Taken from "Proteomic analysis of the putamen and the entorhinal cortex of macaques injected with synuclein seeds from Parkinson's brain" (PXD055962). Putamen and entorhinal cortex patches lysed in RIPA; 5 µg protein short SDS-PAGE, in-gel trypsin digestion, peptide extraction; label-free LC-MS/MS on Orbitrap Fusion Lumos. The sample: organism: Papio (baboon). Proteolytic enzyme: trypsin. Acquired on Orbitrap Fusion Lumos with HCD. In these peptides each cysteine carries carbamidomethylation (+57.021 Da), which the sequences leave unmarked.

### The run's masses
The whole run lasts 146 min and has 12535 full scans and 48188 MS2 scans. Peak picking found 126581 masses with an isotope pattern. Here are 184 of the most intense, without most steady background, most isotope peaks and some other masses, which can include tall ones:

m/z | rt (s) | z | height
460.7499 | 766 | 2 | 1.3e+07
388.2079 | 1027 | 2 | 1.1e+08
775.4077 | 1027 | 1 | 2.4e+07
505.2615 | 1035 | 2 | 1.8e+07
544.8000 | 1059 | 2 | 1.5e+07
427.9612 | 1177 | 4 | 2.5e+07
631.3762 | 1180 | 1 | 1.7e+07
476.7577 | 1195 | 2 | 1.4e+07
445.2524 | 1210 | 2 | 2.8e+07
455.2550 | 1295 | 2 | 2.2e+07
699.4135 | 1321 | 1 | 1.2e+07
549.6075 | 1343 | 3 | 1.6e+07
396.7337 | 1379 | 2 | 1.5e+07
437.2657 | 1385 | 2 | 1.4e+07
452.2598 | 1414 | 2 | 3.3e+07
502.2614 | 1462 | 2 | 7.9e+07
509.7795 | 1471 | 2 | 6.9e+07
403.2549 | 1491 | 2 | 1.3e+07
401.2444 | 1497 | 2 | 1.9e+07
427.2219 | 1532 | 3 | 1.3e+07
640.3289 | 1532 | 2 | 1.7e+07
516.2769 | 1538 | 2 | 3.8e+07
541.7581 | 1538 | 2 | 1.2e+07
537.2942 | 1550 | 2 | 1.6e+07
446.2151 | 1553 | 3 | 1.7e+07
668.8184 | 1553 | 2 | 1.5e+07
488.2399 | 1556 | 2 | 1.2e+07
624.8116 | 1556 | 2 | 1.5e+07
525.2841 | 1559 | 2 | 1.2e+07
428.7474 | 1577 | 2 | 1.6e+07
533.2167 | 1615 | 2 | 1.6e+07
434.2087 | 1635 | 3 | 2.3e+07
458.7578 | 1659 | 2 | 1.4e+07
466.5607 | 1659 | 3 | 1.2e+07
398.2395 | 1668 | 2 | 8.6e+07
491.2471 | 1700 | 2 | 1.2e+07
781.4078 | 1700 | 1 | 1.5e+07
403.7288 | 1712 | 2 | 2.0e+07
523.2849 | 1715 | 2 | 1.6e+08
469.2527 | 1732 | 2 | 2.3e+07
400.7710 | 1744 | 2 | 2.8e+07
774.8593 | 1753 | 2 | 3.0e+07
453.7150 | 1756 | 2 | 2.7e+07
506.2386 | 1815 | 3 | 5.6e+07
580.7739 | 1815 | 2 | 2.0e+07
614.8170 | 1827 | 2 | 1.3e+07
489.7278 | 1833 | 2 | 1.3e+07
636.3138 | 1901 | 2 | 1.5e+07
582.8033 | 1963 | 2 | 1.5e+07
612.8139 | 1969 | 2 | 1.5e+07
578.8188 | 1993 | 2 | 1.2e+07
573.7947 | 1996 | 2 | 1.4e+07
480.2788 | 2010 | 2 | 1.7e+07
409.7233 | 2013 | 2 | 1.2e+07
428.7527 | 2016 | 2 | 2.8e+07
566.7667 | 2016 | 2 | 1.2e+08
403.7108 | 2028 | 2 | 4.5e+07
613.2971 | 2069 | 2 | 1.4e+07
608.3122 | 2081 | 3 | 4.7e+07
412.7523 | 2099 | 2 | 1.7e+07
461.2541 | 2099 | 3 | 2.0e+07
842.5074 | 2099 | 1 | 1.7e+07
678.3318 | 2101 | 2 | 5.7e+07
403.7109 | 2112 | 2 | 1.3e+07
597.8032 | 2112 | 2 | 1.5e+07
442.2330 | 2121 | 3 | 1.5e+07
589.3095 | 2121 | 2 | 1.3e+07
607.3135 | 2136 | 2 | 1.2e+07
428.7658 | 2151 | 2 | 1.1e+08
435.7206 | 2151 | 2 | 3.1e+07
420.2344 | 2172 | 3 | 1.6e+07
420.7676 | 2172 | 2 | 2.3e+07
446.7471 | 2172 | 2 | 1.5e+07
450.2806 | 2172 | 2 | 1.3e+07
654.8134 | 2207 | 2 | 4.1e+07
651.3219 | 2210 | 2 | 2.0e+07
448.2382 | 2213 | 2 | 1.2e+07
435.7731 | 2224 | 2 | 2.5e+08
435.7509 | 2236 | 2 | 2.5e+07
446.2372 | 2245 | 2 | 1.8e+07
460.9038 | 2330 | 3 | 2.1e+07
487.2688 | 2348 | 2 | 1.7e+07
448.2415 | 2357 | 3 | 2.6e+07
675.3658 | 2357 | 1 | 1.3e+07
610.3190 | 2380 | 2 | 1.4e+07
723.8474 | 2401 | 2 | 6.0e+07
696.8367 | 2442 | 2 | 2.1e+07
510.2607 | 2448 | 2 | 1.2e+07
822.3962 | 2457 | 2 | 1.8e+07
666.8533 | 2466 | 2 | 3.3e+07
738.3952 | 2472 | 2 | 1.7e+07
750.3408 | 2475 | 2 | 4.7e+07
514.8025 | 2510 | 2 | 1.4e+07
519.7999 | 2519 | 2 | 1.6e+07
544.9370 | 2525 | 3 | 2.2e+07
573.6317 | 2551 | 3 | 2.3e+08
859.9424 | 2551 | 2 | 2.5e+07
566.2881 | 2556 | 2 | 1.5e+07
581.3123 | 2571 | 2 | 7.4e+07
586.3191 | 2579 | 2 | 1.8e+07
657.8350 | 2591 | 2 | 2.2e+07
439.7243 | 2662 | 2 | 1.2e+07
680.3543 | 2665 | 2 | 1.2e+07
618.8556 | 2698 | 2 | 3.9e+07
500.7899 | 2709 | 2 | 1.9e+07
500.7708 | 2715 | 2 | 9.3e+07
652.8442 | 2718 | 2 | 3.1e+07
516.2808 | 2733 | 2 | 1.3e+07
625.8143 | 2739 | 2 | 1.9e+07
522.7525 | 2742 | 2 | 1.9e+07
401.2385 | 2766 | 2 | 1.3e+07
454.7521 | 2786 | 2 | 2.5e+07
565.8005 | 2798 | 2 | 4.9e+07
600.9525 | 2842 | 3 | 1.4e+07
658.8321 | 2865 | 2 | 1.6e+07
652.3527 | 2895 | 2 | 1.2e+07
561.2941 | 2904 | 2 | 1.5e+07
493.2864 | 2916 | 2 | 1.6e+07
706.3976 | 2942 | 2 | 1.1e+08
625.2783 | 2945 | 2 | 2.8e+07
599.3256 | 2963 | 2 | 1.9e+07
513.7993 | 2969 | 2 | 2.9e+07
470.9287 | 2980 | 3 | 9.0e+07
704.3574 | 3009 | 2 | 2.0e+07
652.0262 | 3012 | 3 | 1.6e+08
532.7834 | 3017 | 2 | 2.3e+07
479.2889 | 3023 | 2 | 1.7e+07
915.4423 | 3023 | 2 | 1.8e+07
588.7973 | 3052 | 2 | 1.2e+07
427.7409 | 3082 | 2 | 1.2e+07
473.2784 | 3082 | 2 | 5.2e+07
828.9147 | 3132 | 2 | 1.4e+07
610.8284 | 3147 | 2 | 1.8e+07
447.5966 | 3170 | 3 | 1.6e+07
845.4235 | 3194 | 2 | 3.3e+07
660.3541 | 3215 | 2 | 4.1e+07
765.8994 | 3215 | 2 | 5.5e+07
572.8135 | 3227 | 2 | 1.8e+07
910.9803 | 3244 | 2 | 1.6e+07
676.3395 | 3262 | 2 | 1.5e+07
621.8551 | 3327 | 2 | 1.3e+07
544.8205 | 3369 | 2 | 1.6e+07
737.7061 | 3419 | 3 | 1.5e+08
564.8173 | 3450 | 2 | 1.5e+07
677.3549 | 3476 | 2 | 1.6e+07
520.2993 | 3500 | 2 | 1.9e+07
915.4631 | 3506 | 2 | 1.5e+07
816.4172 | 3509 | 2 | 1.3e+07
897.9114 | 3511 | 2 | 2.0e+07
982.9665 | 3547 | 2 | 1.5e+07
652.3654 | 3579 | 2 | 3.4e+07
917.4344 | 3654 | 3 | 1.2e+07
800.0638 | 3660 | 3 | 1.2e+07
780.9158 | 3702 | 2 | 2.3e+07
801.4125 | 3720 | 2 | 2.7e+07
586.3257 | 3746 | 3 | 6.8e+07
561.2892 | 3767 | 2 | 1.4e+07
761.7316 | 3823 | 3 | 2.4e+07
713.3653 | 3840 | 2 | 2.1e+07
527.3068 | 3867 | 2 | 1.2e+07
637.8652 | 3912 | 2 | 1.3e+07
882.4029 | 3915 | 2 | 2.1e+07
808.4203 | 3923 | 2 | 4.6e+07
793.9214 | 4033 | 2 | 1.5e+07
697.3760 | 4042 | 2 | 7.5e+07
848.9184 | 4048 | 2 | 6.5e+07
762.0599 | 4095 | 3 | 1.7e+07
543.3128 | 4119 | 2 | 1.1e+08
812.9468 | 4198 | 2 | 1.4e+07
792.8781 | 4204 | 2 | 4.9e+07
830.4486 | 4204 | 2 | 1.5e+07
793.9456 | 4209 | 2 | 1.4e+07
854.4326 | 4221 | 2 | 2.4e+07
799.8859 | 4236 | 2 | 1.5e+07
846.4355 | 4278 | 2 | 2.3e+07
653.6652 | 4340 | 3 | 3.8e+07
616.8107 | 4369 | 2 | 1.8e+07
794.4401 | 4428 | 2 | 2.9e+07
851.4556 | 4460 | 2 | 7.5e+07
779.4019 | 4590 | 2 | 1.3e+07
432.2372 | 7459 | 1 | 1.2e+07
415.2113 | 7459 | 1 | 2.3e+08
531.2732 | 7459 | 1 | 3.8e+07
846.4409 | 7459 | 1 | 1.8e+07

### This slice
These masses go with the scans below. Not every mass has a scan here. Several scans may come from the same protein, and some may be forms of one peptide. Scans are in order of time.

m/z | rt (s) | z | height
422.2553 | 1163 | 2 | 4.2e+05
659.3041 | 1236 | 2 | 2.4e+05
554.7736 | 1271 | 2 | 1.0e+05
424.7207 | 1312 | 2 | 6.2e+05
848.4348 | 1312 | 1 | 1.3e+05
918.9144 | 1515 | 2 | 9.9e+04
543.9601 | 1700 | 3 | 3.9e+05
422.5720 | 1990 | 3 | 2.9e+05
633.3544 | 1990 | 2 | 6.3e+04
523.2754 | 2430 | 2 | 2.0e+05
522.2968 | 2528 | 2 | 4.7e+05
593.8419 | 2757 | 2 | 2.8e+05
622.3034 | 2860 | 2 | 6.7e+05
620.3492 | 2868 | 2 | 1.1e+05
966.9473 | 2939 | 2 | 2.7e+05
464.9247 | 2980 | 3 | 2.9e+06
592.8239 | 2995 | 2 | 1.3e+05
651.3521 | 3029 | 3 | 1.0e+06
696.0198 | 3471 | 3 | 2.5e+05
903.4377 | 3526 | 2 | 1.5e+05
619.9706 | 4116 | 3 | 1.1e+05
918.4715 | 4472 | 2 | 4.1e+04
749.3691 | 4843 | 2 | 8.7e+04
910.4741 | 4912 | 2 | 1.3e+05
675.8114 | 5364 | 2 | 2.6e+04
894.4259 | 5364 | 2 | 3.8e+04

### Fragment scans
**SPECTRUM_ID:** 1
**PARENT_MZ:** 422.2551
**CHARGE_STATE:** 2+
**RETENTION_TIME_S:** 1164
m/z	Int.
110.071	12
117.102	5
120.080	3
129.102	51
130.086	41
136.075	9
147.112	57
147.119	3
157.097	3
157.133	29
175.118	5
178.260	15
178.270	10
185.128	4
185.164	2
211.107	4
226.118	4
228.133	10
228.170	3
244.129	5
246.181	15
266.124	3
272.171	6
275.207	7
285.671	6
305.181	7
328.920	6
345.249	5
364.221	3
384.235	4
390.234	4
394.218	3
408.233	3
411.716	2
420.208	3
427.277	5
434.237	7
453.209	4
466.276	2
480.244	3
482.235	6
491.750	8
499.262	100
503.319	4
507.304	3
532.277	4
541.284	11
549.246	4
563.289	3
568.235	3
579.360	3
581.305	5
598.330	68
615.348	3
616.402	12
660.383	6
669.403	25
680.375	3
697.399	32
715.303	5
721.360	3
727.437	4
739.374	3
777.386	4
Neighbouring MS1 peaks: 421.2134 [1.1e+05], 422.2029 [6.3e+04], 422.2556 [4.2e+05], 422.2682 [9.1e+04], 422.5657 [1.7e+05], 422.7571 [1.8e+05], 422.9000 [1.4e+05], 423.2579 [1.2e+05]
Putative peptide: RLNDVVK
Match confidence: 0.95
Protein: VPS26 retromer complex component B (VPS26B, A0A096N4Y0, Papio anubis)
What each peak is:
147.112,y1
246.181,y2
345.249,y3
384.235,b3
499.262,b4
598.330,b5
697.399,b6
129.102,y1-H2O
130.086,y1-NH3
228.170,y2-H2O
482.235,b4-NH3
581.305,b5-NH3
680.375,b6-NH3
669.403,a6
228.133,internal-LN

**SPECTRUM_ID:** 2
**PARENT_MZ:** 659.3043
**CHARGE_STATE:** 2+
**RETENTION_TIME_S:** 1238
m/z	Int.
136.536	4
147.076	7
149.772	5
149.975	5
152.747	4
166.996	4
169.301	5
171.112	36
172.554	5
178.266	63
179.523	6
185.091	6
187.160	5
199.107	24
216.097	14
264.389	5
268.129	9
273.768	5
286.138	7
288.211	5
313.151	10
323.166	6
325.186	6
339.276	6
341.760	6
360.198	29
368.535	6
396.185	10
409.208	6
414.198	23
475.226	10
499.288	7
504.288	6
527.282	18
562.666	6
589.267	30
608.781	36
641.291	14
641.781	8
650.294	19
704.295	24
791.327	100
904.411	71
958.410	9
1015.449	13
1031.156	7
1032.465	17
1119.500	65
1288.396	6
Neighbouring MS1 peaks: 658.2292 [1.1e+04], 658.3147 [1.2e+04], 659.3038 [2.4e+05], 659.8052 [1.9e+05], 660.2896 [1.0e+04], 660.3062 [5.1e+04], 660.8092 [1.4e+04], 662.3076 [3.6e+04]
Putative peptide: TPSQLSDNN[Deamidated]GRQ
Match confidence: 0.99
Protein: VPS26 retromer complex component B (VPS26B, A0A096N4Y0, Papio anubis)
What each peak is:
147.076,y1
360.198,y3
475.226,y4
589.267,y5
704.295,y6
791.327,y7
904.411,y8
1032.465,y9
1119.500,y10
608.781,y11++
199.107,b2
286.138,b3
414.198,b4
527.282,b5
958.410,b9
268.129,b3-H2O
396.185,b4-H2O
171.112,a2
499.288,a5
650.294,parent-H2O++
185.091,internal-PS
216.097,internal-SQ
313.151,internal-PSQ

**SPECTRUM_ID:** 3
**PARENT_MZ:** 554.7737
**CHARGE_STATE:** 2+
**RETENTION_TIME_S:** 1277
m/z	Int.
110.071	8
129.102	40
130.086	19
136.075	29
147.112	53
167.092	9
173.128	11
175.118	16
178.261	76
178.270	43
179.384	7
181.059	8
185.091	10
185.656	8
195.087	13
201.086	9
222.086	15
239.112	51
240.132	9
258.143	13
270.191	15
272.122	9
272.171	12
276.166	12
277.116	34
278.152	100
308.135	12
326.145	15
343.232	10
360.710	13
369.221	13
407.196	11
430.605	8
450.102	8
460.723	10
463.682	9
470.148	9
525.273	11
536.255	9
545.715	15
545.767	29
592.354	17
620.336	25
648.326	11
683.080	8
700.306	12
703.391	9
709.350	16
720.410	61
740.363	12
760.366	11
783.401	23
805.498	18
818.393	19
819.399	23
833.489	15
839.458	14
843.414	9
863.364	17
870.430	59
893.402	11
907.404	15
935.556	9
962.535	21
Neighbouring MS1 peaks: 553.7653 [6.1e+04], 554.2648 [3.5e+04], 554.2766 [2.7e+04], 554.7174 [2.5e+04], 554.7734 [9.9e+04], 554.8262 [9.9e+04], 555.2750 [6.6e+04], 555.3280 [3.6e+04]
Putative peptide: THSYPNYVK
Match confidence: 0.99
Protein: NADH dehydrogenase subunit 5 (C6FED0, Papio anubis)
What each peak is:
147.112,y1
620.336,y5
783.401,y6
870.430,y7
239.112,b2
326.145,b3
700.306,b6
863.364,b7
129.102,y1-H2O
130.086,y1-NH3
308.135,b3-H2O
545.767,parent-H2O++
110.071,immonium H
136.075,immonium Y

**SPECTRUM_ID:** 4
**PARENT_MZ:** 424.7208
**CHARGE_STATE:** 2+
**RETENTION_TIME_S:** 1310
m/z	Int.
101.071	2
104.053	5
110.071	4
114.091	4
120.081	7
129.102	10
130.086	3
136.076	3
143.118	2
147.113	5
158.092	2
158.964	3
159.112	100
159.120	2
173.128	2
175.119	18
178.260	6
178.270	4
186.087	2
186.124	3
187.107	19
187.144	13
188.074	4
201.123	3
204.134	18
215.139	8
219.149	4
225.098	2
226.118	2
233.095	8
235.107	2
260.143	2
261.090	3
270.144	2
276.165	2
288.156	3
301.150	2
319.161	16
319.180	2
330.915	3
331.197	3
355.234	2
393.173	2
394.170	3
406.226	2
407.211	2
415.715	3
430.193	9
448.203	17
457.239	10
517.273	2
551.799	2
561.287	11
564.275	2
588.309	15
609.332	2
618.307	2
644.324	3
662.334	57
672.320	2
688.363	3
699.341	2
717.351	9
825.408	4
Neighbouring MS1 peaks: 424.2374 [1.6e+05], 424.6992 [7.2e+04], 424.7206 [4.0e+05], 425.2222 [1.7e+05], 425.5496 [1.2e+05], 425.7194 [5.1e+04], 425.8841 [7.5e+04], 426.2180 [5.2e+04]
Putative peptide: SVTLEDGK
Match confidence: 0.99
Protein: Malic enzyme (ME3, A0A096MYA2, Papio anubis)
What each peak is:
147.113,y1
204.134,y2
319.161,y3
448.203,y4
561.287,y5
662.334,y6
187.107,b2
288.156,b3
129.102,y1-H2O
130.086,y1-NH3
186.124,y2-H2O
301.150,y3-H2O
430.193,y4-H2O
644.324,y6-H2O
270.144,b3-H2O
159.112,a2
415.715,parent-H2O++
173.128,internal-VT-CO
187.144,internal-TL-CO
201.123,internal-VT
215.139,internal-TL

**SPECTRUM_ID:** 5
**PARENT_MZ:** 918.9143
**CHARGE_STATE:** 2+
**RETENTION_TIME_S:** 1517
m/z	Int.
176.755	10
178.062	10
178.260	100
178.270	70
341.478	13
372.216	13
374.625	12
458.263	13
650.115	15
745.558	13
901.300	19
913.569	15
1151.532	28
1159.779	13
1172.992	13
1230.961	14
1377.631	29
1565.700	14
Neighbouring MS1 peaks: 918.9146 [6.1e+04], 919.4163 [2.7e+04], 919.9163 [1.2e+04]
Putative peptide: DKESPEPEENPSPEPR
Match confidence: 0.60
Protein: Hepatic and glial cell adhesion molecule (HEPACAM, A0A096MPM8, Papio anubis), if the peptide is right
What each peak is:
1151.532,y10
1377.631,y12

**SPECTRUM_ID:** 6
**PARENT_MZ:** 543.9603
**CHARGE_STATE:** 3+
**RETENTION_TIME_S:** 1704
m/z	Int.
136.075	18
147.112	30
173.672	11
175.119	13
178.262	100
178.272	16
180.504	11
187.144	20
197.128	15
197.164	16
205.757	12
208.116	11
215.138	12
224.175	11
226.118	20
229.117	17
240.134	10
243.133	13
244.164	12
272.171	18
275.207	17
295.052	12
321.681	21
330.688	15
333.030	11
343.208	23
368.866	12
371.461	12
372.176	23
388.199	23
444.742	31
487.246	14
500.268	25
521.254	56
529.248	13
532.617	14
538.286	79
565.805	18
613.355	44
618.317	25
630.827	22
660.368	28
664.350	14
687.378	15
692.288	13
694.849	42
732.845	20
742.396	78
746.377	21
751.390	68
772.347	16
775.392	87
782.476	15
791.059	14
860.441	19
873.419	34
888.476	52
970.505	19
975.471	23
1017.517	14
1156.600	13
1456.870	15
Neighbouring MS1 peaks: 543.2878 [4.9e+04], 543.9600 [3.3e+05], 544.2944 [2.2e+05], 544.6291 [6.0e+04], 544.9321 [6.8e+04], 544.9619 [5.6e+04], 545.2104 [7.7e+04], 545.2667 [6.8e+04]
Putative peptide: KLEELELDEQQKK
Match confidence: 0.99
Protein: Dual specificity mitogen-activated protein kinase kinase 2 (MAP2K2, A0A0A0MWB2, Papio anubis)
What each peak is:
147.112,y1
275.207,y2
660.368,y5
330.688,y5++
775.392,y6
388.199,y6++
888.476,y7
444.742,y7++
1017.517,y8
565.805,y9++
694.849,y11++
751.390,y12++
500.268,b4
613.355,b5
742.396,b6
970.505,b8
321.681,y5-H2O++
224.175,b2-H2O
538.286,parent-NH3+++
215.138,internal-LE-CO
229.117,internal-LD
243.133,internal-LE
372.176,internal-LEE

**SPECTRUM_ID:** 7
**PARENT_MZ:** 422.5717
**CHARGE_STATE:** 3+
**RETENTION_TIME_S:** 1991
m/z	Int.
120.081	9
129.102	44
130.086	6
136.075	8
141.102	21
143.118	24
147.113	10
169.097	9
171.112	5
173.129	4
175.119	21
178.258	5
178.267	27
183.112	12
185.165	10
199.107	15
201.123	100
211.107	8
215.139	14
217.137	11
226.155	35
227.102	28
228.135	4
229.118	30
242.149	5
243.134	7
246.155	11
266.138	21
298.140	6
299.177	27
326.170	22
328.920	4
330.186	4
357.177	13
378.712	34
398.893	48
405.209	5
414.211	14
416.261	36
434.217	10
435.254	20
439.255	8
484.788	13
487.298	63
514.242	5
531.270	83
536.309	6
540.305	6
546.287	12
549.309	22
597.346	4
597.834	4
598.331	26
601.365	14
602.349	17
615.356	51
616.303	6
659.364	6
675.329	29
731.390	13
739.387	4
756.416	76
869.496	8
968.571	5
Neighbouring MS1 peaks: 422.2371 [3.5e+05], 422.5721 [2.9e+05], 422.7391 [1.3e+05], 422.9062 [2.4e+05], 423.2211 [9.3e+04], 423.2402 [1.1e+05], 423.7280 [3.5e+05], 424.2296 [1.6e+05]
Putative peptide: APEVLPKPQMR
Match confidence: 0.99
Protein: Cytochrome c oxidase subunit 6C (COX6C, A0A2I3LZ64, Papio anubis)
What each peak is:
175.119,y1
434.217,y3
531.270,y4
266.138,y4++
659.364,y5
330.186,y5++
756.416,y6
378.712,y6++
869.496,y7
435.254,y7++
968.571,y8
484.788,y8++
549.309,y9++
597.834,y10++
398.893,y10+++
169.097,b2
298.140,b3
514.242,y4-NH3
739.387,y6-NH3
540.305,y9-H2O++
141.102,a2
326.170,internal-PEV
439.255,internal-PEVL
536.309,internal-PEVLP

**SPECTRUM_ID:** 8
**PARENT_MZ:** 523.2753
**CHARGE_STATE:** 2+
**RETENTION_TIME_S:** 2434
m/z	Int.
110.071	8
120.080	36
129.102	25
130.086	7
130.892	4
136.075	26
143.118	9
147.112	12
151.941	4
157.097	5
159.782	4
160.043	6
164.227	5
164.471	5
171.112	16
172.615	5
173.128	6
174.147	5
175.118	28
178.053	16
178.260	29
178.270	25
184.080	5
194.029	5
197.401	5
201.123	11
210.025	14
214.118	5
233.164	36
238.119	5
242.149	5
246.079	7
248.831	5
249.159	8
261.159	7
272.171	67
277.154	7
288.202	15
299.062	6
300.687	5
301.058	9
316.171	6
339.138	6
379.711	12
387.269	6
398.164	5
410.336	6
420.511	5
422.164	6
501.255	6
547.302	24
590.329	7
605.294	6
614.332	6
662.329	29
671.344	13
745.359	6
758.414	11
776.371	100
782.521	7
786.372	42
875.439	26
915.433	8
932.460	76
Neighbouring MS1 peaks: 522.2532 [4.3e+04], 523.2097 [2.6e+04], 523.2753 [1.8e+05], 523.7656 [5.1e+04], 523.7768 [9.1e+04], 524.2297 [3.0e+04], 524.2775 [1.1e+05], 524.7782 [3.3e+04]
Putative peptide: LGVNDCVLR
Match confidence: 0.99
Protein: Discs large MAGUK scaffold protein 3 (DLG3, A0A2I3MJE9, Papio anubis)
What each peak is:
175.118,y1
288.202,y2
387.269,y3
547.302,y4
662.329,y5
776.371,y6
875.439,y7
932.460,y8
171.112,b2
915.433,y8-NH3
143.118,a2

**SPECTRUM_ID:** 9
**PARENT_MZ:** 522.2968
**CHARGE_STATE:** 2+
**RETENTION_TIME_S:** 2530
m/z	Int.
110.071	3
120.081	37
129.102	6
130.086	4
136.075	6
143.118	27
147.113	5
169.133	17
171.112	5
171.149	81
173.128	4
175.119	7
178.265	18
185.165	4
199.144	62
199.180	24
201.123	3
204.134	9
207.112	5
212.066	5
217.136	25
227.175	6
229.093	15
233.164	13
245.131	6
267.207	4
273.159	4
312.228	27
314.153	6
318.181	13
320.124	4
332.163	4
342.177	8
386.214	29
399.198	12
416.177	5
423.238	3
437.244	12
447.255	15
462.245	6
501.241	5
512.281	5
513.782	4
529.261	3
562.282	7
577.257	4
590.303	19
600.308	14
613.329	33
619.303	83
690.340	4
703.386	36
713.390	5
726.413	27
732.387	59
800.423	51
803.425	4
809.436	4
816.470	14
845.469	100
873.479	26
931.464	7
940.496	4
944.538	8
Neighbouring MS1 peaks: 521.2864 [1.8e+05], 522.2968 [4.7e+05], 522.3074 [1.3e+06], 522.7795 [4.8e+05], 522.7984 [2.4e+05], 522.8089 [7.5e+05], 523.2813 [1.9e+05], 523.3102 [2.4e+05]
Putative peptide: GLFITIHDK
Match confidence: 0.99
Protein: Malic enzyme (ME3, A0A096MYA2, Papio anubis)
What each peak is:
147.113,y1
399.198,y3
512.281,y4
613.329,y5
726.413,y6
873.479,y7
437.244,y7++
171.112,b2
318.181,b3
129.102,y1-H2O
130.086,y1-NH3
143.118,a2
513.782,parent-NH3++
110.071,immonium H
120.081,immonium F

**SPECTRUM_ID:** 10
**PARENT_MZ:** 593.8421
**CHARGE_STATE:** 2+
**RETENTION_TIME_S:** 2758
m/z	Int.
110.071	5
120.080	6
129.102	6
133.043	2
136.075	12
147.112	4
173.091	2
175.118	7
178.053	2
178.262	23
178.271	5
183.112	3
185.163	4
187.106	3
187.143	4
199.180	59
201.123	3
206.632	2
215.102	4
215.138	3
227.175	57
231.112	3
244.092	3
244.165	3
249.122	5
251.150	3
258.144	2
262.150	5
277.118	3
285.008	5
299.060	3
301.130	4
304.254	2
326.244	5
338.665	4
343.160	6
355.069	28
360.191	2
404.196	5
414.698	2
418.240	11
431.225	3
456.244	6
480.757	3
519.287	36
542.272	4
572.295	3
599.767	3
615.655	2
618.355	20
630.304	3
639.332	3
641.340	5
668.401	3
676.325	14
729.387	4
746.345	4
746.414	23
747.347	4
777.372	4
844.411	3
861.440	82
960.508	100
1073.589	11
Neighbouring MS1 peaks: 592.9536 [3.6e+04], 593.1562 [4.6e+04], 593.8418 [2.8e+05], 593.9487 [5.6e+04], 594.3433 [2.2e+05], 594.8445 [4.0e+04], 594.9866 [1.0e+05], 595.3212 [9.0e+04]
Putative peptide: ILVDQVTGVSR
Match confidence: 0.99
Protein: a variant or close relative of ELAV-like protein (ELAVL2, A0A2I3M4M7, Papio anubis)
What each peak is:
175.118,y1
262.150,y2
418.240,y4
519.287,y5
618.355,y6
746.414,y7
861.440,y8
431.225,y8++
960.508,y9
480.757,y9++
1073.589,y10
227.175,b2
326.244,b3
668.401,b6
729.387,y7-NH3
844.411,y8-NH3
199.180,a2
183.112,internal-VT-H2O
187.106,internal-VS
201.123,internal-VT
215.102,internal-VD
244.092,internal-DQ
258.144,internal-VTG
343.160,internal-VDQ
456.244,internal-LVDQ

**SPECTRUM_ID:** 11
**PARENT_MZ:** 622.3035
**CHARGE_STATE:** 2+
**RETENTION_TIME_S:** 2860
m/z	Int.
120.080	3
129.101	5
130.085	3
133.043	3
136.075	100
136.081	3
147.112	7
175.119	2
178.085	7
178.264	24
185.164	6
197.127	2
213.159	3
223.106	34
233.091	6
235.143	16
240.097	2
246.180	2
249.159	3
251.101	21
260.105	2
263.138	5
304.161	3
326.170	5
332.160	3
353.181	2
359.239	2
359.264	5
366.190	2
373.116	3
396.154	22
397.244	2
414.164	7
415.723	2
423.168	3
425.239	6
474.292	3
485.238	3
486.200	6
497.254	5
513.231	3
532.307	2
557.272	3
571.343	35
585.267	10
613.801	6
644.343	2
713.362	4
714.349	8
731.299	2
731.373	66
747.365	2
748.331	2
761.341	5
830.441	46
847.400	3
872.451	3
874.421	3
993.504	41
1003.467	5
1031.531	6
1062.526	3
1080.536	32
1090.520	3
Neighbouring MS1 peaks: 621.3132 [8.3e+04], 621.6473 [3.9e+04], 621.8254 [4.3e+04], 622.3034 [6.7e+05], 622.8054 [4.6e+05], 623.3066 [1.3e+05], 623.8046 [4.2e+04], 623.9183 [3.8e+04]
Putative peptide: YSYVCPDLVK
Match confidence: 0.99
Protein: Actin related protein 3 (A0A096NFB8, Papio anubis)
What each peak is:
147.112,y1
246.180,y2
359.264,y3
474.292,y4
571.343,y5
731.373,y6
366.190,y6++
830.441,y7
415.723,y7++
993.504,y8
497.254,y8++
1080.536,y9
251.101,b2
414.164,b3
513.231,b4
129.101,y1-H2O
130.085,y1-NH3
713.362,y6-H2O
714.349,y6-NH3
1062.526,y9-H2O
233.091,b2-H2O
396.154,b3-H2O
223.106,a2
485.238,a4
185.164,internal-LV-CO
213.159,internal-LV
235.143,internal-YV-CO
260.105,internal-VC
263.138,internal-YV
326.170,internal-PDL
373.116,internal-CPD
423.168,internal-YVC
425.239,internal-PDLV
486.200,internal-CPDL
133.043,immonium C(cam)
136.075,immonium Y

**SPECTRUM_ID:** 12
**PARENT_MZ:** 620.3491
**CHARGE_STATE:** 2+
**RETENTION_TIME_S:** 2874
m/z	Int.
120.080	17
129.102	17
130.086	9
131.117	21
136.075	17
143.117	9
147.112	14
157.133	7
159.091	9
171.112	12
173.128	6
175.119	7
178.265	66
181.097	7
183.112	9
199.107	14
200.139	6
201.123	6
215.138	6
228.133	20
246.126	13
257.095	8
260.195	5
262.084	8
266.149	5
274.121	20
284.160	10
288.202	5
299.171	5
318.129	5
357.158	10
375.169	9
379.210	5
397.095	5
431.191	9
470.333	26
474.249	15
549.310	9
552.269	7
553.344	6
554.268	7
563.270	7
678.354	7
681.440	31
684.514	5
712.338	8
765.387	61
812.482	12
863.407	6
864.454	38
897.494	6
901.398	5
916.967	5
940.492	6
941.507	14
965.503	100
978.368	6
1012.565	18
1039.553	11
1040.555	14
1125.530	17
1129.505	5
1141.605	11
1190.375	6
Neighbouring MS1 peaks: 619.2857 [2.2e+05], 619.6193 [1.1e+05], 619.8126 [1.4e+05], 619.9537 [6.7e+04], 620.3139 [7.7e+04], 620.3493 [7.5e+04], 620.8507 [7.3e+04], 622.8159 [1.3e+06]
Putative peptide: INAENEVPILK
Match confidence: 0.90
Protein: Centrosomal protein 170B (CEP170B, A0A096NK34, Papio anubis)
What each peak is:
147.112,y1
260.195,y2
470.333,y4
812.482,y7
1012.565,y9
228.133,b2
299.171,b3
129.102,y1-H2O
130.086,y1-NH3
200.139,a2

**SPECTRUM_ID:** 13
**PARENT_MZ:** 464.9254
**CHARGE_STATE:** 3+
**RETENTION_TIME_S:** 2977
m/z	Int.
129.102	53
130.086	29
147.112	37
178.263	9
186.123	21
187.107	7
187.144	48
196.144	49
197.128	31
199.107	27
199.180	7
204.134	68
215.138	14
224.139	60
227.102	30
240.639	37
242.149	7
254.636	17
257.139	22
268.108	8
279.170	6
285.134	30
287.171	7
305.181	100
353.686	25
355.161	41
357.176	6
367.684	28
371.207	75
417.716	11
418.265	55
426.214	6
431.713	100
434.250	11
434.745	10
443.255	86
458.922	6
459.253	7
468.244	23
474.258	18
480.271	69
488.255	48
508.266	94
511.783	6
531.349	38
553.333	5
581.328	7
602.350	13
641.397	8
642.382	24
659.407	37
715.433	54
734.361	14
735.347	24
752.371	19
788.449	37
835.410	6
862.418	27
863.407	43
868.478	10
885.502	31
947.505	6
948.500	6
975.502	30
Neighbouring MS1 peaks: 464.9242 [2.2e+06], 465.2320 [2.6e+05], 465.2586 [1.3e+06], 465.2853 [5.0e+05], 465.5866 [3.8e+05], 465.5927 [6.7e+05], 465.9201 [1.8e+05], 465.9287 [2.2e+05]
Putative peptide: KQCTRVTTLTGK
Match confidence: 0.90
Protein: Dual specificity protein phosphatase 19 (DUSP19, A0A096N0G3, Papio anubis)
What each peak is:
147.112,y1
204.134,y2
305.181,y3
418.265,y4
975.502,b8
488.255,b8++
129.102,y1-H2O
130.086,y1-NH3
186.123,y2-H2O
187.107,y2-NH3
287.171,y3-H2O
602.350,y6-H2O
947.505,a8
458.922,parent-H2O+++
459.253,parent-NH3+++
948.500,a8 isotope

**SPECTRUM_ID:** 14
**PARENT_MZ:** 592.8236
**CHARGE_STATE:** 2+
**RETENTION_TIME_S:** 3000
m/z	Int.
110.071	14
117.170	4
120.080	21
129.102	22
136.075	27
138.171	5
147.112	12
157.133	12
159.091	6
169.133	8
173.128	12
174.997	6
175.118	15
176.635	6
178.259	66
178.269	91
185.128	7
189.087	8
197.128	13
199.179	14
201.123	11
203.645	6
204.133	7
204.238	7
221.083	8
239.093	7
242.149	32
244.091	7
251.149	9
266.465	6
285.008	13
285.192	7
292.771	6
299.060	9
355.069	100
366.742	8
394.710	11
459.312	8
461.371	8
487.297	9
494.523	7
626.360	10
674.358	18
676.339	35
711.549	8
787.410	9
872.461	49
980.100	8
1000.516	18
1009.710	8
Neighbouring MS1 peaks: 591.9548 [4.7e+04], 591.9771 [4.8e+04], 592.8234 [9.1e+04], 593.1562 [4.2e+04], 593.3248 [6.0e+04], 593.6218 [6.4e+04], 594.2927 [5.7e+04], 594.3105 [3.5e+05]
Putative peptide: ALGAPVPAFEGR
Match confidence: 0.90
Protein: Agrin (AGRN, A0A096P2E3, Papio anubis)
What each peak is:
175.118,y1
676.339,y6
872.461,y8
1000.516,y10
185.128,b2
242.149,b3
157.133,a2
120.080,immonium F

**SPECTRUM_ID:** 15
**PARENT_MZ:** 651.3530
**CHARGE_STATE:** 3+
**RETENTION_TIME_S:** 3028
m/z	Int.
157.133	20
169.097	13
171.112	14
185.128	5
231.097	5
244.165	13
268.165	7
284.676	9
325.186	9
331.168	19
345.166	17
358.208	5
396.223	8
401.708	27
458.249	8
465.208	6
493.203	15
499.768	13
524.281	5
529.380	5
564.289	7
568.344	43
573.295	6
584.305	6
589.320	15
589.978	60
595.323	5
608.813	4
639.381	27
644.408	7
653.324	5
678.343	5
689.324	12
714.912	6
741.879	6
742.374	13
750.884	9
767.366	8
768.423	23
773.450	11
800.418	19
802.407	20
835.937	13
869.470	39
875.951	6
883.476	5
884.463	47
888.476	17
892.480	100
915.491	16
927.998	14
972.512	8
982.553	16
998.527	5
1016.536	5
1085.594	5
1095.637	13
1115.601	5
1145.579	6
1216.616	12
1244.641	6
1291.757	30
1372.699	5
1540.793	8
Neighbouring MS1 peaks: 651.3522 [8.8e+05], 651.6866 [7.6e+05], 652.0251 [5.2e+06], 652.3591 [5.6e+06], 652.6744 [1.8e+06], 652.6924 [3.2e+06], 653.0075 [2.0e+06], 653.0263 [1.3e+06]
Putative peptide: ALPAVQQENLDEDLIRK
Match confidence: 0.99
Protein: Ubiquitin-like modifier-activating enzyme 1 (UBA1, A0A096N6N8, Papio anubis)
What each peak is:
529.380,y4
644.408,y5
773.450,y6
888.476,y7
1115.601,y9
1244.641,y10
1372.699,y11
750.884,y12++
800.418,y13++
835.937,y14++
884.463,y15++
589.978,y15+++
185.128,b2
678.343,y11-NH3++
741.879,y12-H2O++
742.374,y12-NH3++
875.951,y15-NH3++
157.133,a2
396.223,internal-PAVQ
524.281,internal-PAVQQ
653.324,internal-PAVQQE
Probably co-isolated: VAPEEHPVLLTEAPLNPK/3 at m/z 652.02, with b2 171.112, y2 244.165, b3 268.165, y3 358.208, y5 568.344, y6 639.381, y7 768.423, y8 869.470, b9 972.512, y9 982.553, b10 1085.594, y10 1095.637, y12 1291.757

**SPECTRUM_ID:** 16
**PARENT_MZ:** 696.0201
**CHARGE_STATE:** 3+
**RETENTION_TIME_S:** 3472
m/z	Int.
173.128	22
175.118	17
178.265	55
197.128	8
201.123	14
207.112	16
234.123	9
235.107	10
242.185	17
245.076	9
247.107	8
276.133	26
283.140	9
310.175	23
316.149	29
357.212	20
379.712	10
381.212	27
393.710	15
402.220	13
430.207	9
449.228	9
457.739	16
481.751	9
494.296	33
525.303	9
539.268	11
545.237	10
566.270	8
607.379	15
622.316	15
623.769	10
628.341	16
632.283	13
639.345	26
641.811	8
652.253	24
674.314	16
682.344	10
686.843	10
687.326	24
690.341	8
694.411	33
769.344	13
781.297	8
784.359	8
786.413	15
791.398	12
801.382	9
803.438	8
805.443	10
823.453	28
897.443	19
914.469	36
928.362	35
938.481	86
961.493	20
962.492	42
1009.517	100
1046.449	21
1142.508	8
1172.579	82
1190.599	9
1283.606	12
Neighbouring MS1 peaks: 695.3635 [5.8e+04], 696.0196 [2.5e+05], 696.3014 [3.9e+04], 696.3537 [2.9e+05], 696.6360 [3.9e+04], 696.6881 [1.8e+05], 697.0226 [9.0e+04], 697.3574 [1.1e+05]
Putative peptide: LKDPANFQYADESILAYK
Match confidence: 0.99
Protein: NAD(P)H dehydrogenase [quinone] 1 (NQO1, A0A2I3M1D6, Papio anubis)
What each peak is:
310.175,y2
381.212,y3
494.296,y4
607.379,y5
694.411,y6
823.453,y7
938.481,y8
1009.517,y9
1172.579,y10
242.185,b2
357.212,b3
525.303,b5
639.345,b6
786.413,b7
393.710,b7++
914.469,b8
457.739,b8++
539.268,b9++
805.443,y7-H2O
1283.606,y11-NH3
641.811,y11-H2O++
622.316,b6-NH3
897.443,b8-NH3
449.228,b8-NH3++
566.270,b10-NH3++
690.341,parent-NH3+++
173.128,internal-SI-CO
201.123,internal-SI
207.112,internal-YA-CO
235.107,internal-YA
245.076,internal-DE
276.133,internal-FQ
283.140,internal-PAN
430.207,internal-PANF

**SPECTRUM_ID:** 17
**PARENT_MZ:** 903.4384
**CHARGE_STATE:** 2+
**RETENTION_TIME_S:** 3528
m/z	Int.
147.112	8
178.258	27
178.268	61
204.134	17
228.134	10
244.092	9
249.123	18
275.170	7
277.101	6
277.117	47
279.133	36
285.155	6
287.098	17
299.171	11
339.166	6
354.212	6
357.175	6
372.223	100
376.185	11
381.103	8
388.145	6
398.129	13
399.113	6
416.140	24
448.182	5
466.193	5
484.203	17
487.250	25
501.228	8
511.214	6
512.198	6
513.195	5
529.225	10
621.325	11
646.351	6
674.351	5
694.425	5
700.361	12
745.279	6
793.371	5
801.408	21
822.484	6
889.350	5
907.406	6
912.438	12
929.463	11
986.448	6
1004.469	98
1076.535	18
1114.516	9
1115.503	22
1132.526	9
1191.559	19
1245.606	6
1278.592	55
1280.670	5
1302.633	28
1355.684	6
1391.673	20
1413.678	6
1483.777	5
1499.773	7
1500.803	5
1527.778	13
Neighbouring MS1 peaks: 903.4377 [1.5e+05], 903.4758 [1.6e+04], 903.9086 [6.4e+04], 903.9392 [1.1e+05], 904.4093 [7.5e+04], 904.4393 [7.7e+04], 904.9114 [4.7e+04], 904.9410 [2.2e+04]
Putative peptide: FEVQGLQPNGDEMTLK
Match confidence: 0.99
Protein: Ubiquitin-like modifier-activating enzyme 1 (UBA1, A0A096N6N8, Papio anubis)
What each peak is:
147.112,y1
621.325,y5
793.371,y7
1004.469,y9
1132.526,y10
1245.606,y11
1302.633,y12
277.117,b2
376.185,b3
674.351,b6
1114.516,y10-H2O
1115.503,y10-NH3
249.123,a2
646.351,a6
285.155,internal-VQG
287.098,internal-NGD
299.171,internal-QGL
339.166,internal-EVQ-H2O
357.175,internal-EVQ
416.140,internal-NGDE
513.195,internal-PNGDE

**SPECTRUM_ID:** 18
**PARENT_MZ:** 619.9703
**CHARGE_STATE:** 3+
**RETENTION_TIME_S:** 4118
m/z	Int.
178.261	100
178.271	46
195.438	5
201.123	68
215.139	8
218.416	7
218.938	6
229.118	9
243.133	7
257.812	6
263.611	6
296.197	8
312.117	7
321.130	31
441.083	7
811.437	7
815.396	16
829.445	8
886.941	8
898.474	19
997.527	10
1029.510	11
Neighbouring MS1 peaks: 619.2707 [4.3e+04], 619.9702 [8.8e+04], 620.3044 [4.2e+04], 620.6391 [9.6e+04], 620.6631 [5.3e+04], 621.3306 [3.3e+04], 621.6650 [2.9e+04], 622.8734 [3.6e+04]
Putative peptide: DISAIEEAMSASLQQHK
Match confidence: 0.90
Protein: Exocyst complex component Sec8 (EXOC4, A0A8I5N4E6, Papio anubis)
What each peak is:
811.437,y7
898.474,y8
1029.510,y9
815.396,y15++
229.118,b2
201.123,a2

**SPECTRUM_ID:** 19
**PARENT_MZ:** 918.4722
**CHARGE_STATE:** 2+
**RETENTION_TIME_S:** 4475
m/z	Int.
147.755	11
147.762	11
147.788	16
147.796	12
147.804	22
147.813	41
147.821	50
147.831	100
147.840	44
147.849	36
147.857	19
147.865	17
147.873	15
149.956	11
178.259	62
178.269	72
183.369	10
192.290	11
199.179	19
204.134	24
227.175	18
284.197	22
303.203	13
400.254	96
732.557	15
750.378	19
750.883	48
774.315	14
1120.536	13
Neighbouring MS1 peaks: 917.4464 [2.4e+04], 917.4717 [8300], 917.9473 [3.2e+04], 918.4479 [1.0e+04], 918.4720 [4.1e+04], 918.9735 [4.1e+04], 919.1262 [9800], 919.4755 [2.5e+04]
Putative peptide: ILGLGDLGCYGM[Oxidation]GIPVGK
Match confidence: 0.90
Protein: Malic enzyme (ME3, A0A096MYA2, Papio anubis)
What each peak is:
204.134,y2
303.203,y3
400.254,y4
227.175,b2
284.197,b3
199.179,a2

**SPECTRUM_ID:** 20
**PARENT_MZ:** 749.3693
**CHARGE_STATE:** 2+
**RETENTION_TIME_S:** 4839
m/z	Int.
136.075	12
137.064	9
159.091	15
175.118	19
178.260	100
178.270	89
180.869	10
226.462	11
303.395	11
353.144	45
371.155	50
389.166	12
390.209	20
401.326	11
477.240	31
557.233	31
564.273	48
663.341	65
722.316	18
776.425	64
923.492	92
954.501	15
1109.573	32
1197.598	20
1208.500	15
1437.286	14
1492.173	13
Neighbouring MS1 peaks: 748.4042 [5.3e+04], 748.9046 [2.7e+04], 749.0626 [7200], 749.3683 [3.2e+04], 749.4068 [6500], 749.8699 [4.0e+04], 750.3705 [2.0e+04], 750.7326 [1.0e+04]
Putative peptide: [Acetyl]-SATSWFLVSSSGAR
Match confidence: 0.99
Protein: Centrosomal protein 170B (CEP170B, A0A096NK34, Papio anubis)
What each peak is:
175.118,y1
390.209,y4
477.240,y5
564.273,y6
663.341,y7
776.425,y8
923.492,y9
1109.573,y10
389.166,b4
722.316,b6
371.155,b4-H2O
557.233,b5-H2O
159.091,immonium W

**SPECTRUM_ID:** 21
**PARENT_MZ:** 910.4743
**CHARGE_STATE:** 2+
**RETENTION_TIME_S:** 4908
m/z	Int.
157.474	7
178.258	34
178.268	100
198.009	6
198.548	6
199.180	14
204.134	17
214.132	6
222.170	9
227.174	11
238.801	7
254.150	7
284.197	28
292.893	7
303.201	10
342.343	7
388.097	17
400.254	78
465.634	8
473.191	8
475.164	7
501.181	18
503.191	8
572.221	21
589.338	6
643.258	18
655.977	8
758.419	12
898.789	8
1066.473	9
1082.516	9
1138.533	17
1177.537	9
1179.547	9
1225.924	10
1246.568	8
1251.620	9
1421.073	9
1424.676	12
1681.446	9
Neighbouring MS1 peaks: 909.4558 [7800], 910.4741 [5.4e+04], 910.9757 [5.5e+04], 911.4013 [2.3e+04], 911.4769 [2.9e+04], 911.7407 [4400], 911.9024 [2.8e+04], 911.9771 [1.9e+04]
Relative to scan 19, this peptide measures about 16.00 Da lighter. The peaks in common include scan 19's b2, b3, y2, y3 and y4.
Putative peptide: ILGLGDLGCYGMGIPVGK
Match confidence: 0.90
Protein: Malic enzyme (ME3, A0A096MYA2, Papio anubis)
What each peak is:
204.134,y2
303.201,y3
400.254,y4
758.419,y8
1138.533,y11
1251.620,y12
227.174,b2
284.197,b3
199.180,a2
254.150,internal-PVG

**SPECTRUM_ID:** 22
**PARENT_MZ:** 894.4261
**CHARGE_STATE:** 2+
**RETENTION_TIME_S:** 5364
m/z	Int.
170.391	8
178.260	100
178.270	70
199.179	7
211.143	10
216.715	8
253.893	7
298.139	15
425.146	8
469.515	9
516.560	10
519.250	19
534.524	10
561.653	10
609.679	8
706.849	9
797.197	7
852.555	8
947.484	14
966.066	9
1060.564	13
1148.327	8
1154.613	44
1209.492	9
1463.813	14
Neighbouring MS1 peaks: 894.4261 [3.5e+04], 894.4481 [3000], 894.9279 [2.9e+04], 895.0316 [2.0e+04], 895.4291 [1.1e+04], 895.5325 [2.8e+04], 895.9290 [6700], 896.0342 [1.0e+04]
Putative peptide: [Acetyl]-MEPAEQLSELVSAEGR
Match confidence: 0.60
Protein: Guanine nucleotide exchange factor MSS4 (RABIF, A0A2I3N1I3, Papio anubis), if the peptide is right
What each peak is:
519.250,y5
947.484,y9
1060.564,y10

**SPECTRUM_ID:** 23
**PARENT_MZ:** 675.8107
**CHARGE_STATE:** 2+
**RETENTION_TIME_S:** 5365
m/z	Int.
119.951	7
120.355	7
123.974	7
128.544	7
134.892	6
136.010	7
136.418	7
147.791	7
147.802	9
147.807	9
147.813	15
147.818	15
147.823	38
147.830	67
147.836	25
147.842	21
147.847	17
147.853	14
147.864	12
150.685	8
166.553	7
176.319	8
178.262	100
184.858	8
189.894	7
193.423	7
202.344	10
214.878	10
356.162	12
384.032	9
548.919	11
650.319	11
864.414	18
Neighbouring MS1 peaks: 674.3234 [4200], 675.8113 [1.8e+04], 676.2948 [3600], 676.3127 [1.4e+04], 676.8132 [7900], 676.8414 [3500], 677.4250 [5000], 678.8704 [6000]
Putative peptide: not identified

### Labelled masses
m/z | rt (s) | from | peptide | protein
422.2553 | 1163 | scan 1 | RLNDVVK | VPS26B
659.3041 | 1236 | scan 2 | TPSQLSDNN[Deamidated]GRQ | VPS26B
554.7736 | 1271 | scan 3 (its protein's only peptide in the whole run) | THSYPNYVK | NADH dehydrogenase subunit 5 (C6FED0) (rests on one peptide)
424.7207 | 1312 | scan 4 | SVTLEDGK | ME3
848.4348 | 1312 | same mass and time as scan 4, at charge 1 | SVTLEDGK | ME3
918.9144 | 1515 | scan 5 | DKESPEPEENPSPEPR (uncertain) | HEPACAM, if the peptide is right
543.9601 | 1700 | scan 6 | KLEELELDEQQKK | MAP2K2
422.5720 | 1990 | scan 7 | APEVLPKPQMR | COX6C
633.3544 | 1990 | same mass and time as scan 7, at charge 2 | APEVLPKPQMR | COX6C
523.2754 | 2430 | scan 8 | LGVNDCVLR | DLG3
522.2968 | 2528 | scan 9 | GLFITIHDK | ME3
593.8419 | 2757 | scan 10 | ILVDQVTGVSR | a variant or close relative of ELAVL2
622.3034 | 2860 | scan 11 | YSYVCPDLVK | Actin related protein 3 (A0A096NFB8)
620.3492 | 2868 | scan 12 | INAENEVPILK | CEP170B
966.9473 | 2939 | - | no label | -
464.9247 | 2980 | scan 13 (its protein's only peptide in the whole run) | KQCTRVTTLTGK | DUSP19 (rests on one peptide)
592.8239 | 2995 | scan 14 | ALGAPVPAFEGR | AGRN
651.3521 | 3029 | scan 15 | ALPAVQQENLDEDLIRK | UBA1
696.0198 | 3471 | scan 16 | LKDPANFQYADESILAYK | NQO1
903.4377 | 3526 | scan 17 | FEVQGLQPNGDEMTLK | UBA1
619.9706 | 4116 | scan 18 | DISAIEEAMSASLQQHK | EXOC4
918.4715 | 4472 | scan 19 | ILGLGDLGCYGM[Oxidation]GIPVGK | ME3
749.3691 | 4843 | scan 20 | [Acetyl]-SATSWFLVSSSGAR | CEP170B
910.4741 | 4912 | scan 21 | ILGLGDLGCYGMGIPVGK | ME3
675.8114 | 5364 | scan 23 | no label | -
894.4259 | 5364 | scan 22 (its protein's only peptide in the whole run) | [Acetyl]-MEPAEQLSELVSAEGR (uncertain) | RABIF, if the peptide is right (rests on one peptide)

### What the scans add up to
- Scans 1 and 2: 2 peptides of VPS26 retromer complex component B (VPS26B, A0A096N4Y0, Papio anubis). These scans cover residues 137-143 and 325-336 of its 336 residues.
- Scans 4, 9, 19 and 21: 3 peptides of Malic enzyme (ME3, A0A096MYA2, Papio anubis). These scans cover residues 157-165, 228-245 and 510-517 of its 641 residues.
- Scans 12 and 20: 2 peptides of Centrosomal protein 170B (CEP170B, A0A096NK34, Papio anubis). These scans cover residues 2-15 and 1441-1451 of its 1554 residues.
- Scans 15 and 17: 2 peptides of Ubiquitin-like modifier-activating enzyme 1 (UBA1, A0A096N6N8, Papio anubis). These scans cover residues 375-391 and 964-979 of its 1064 residues.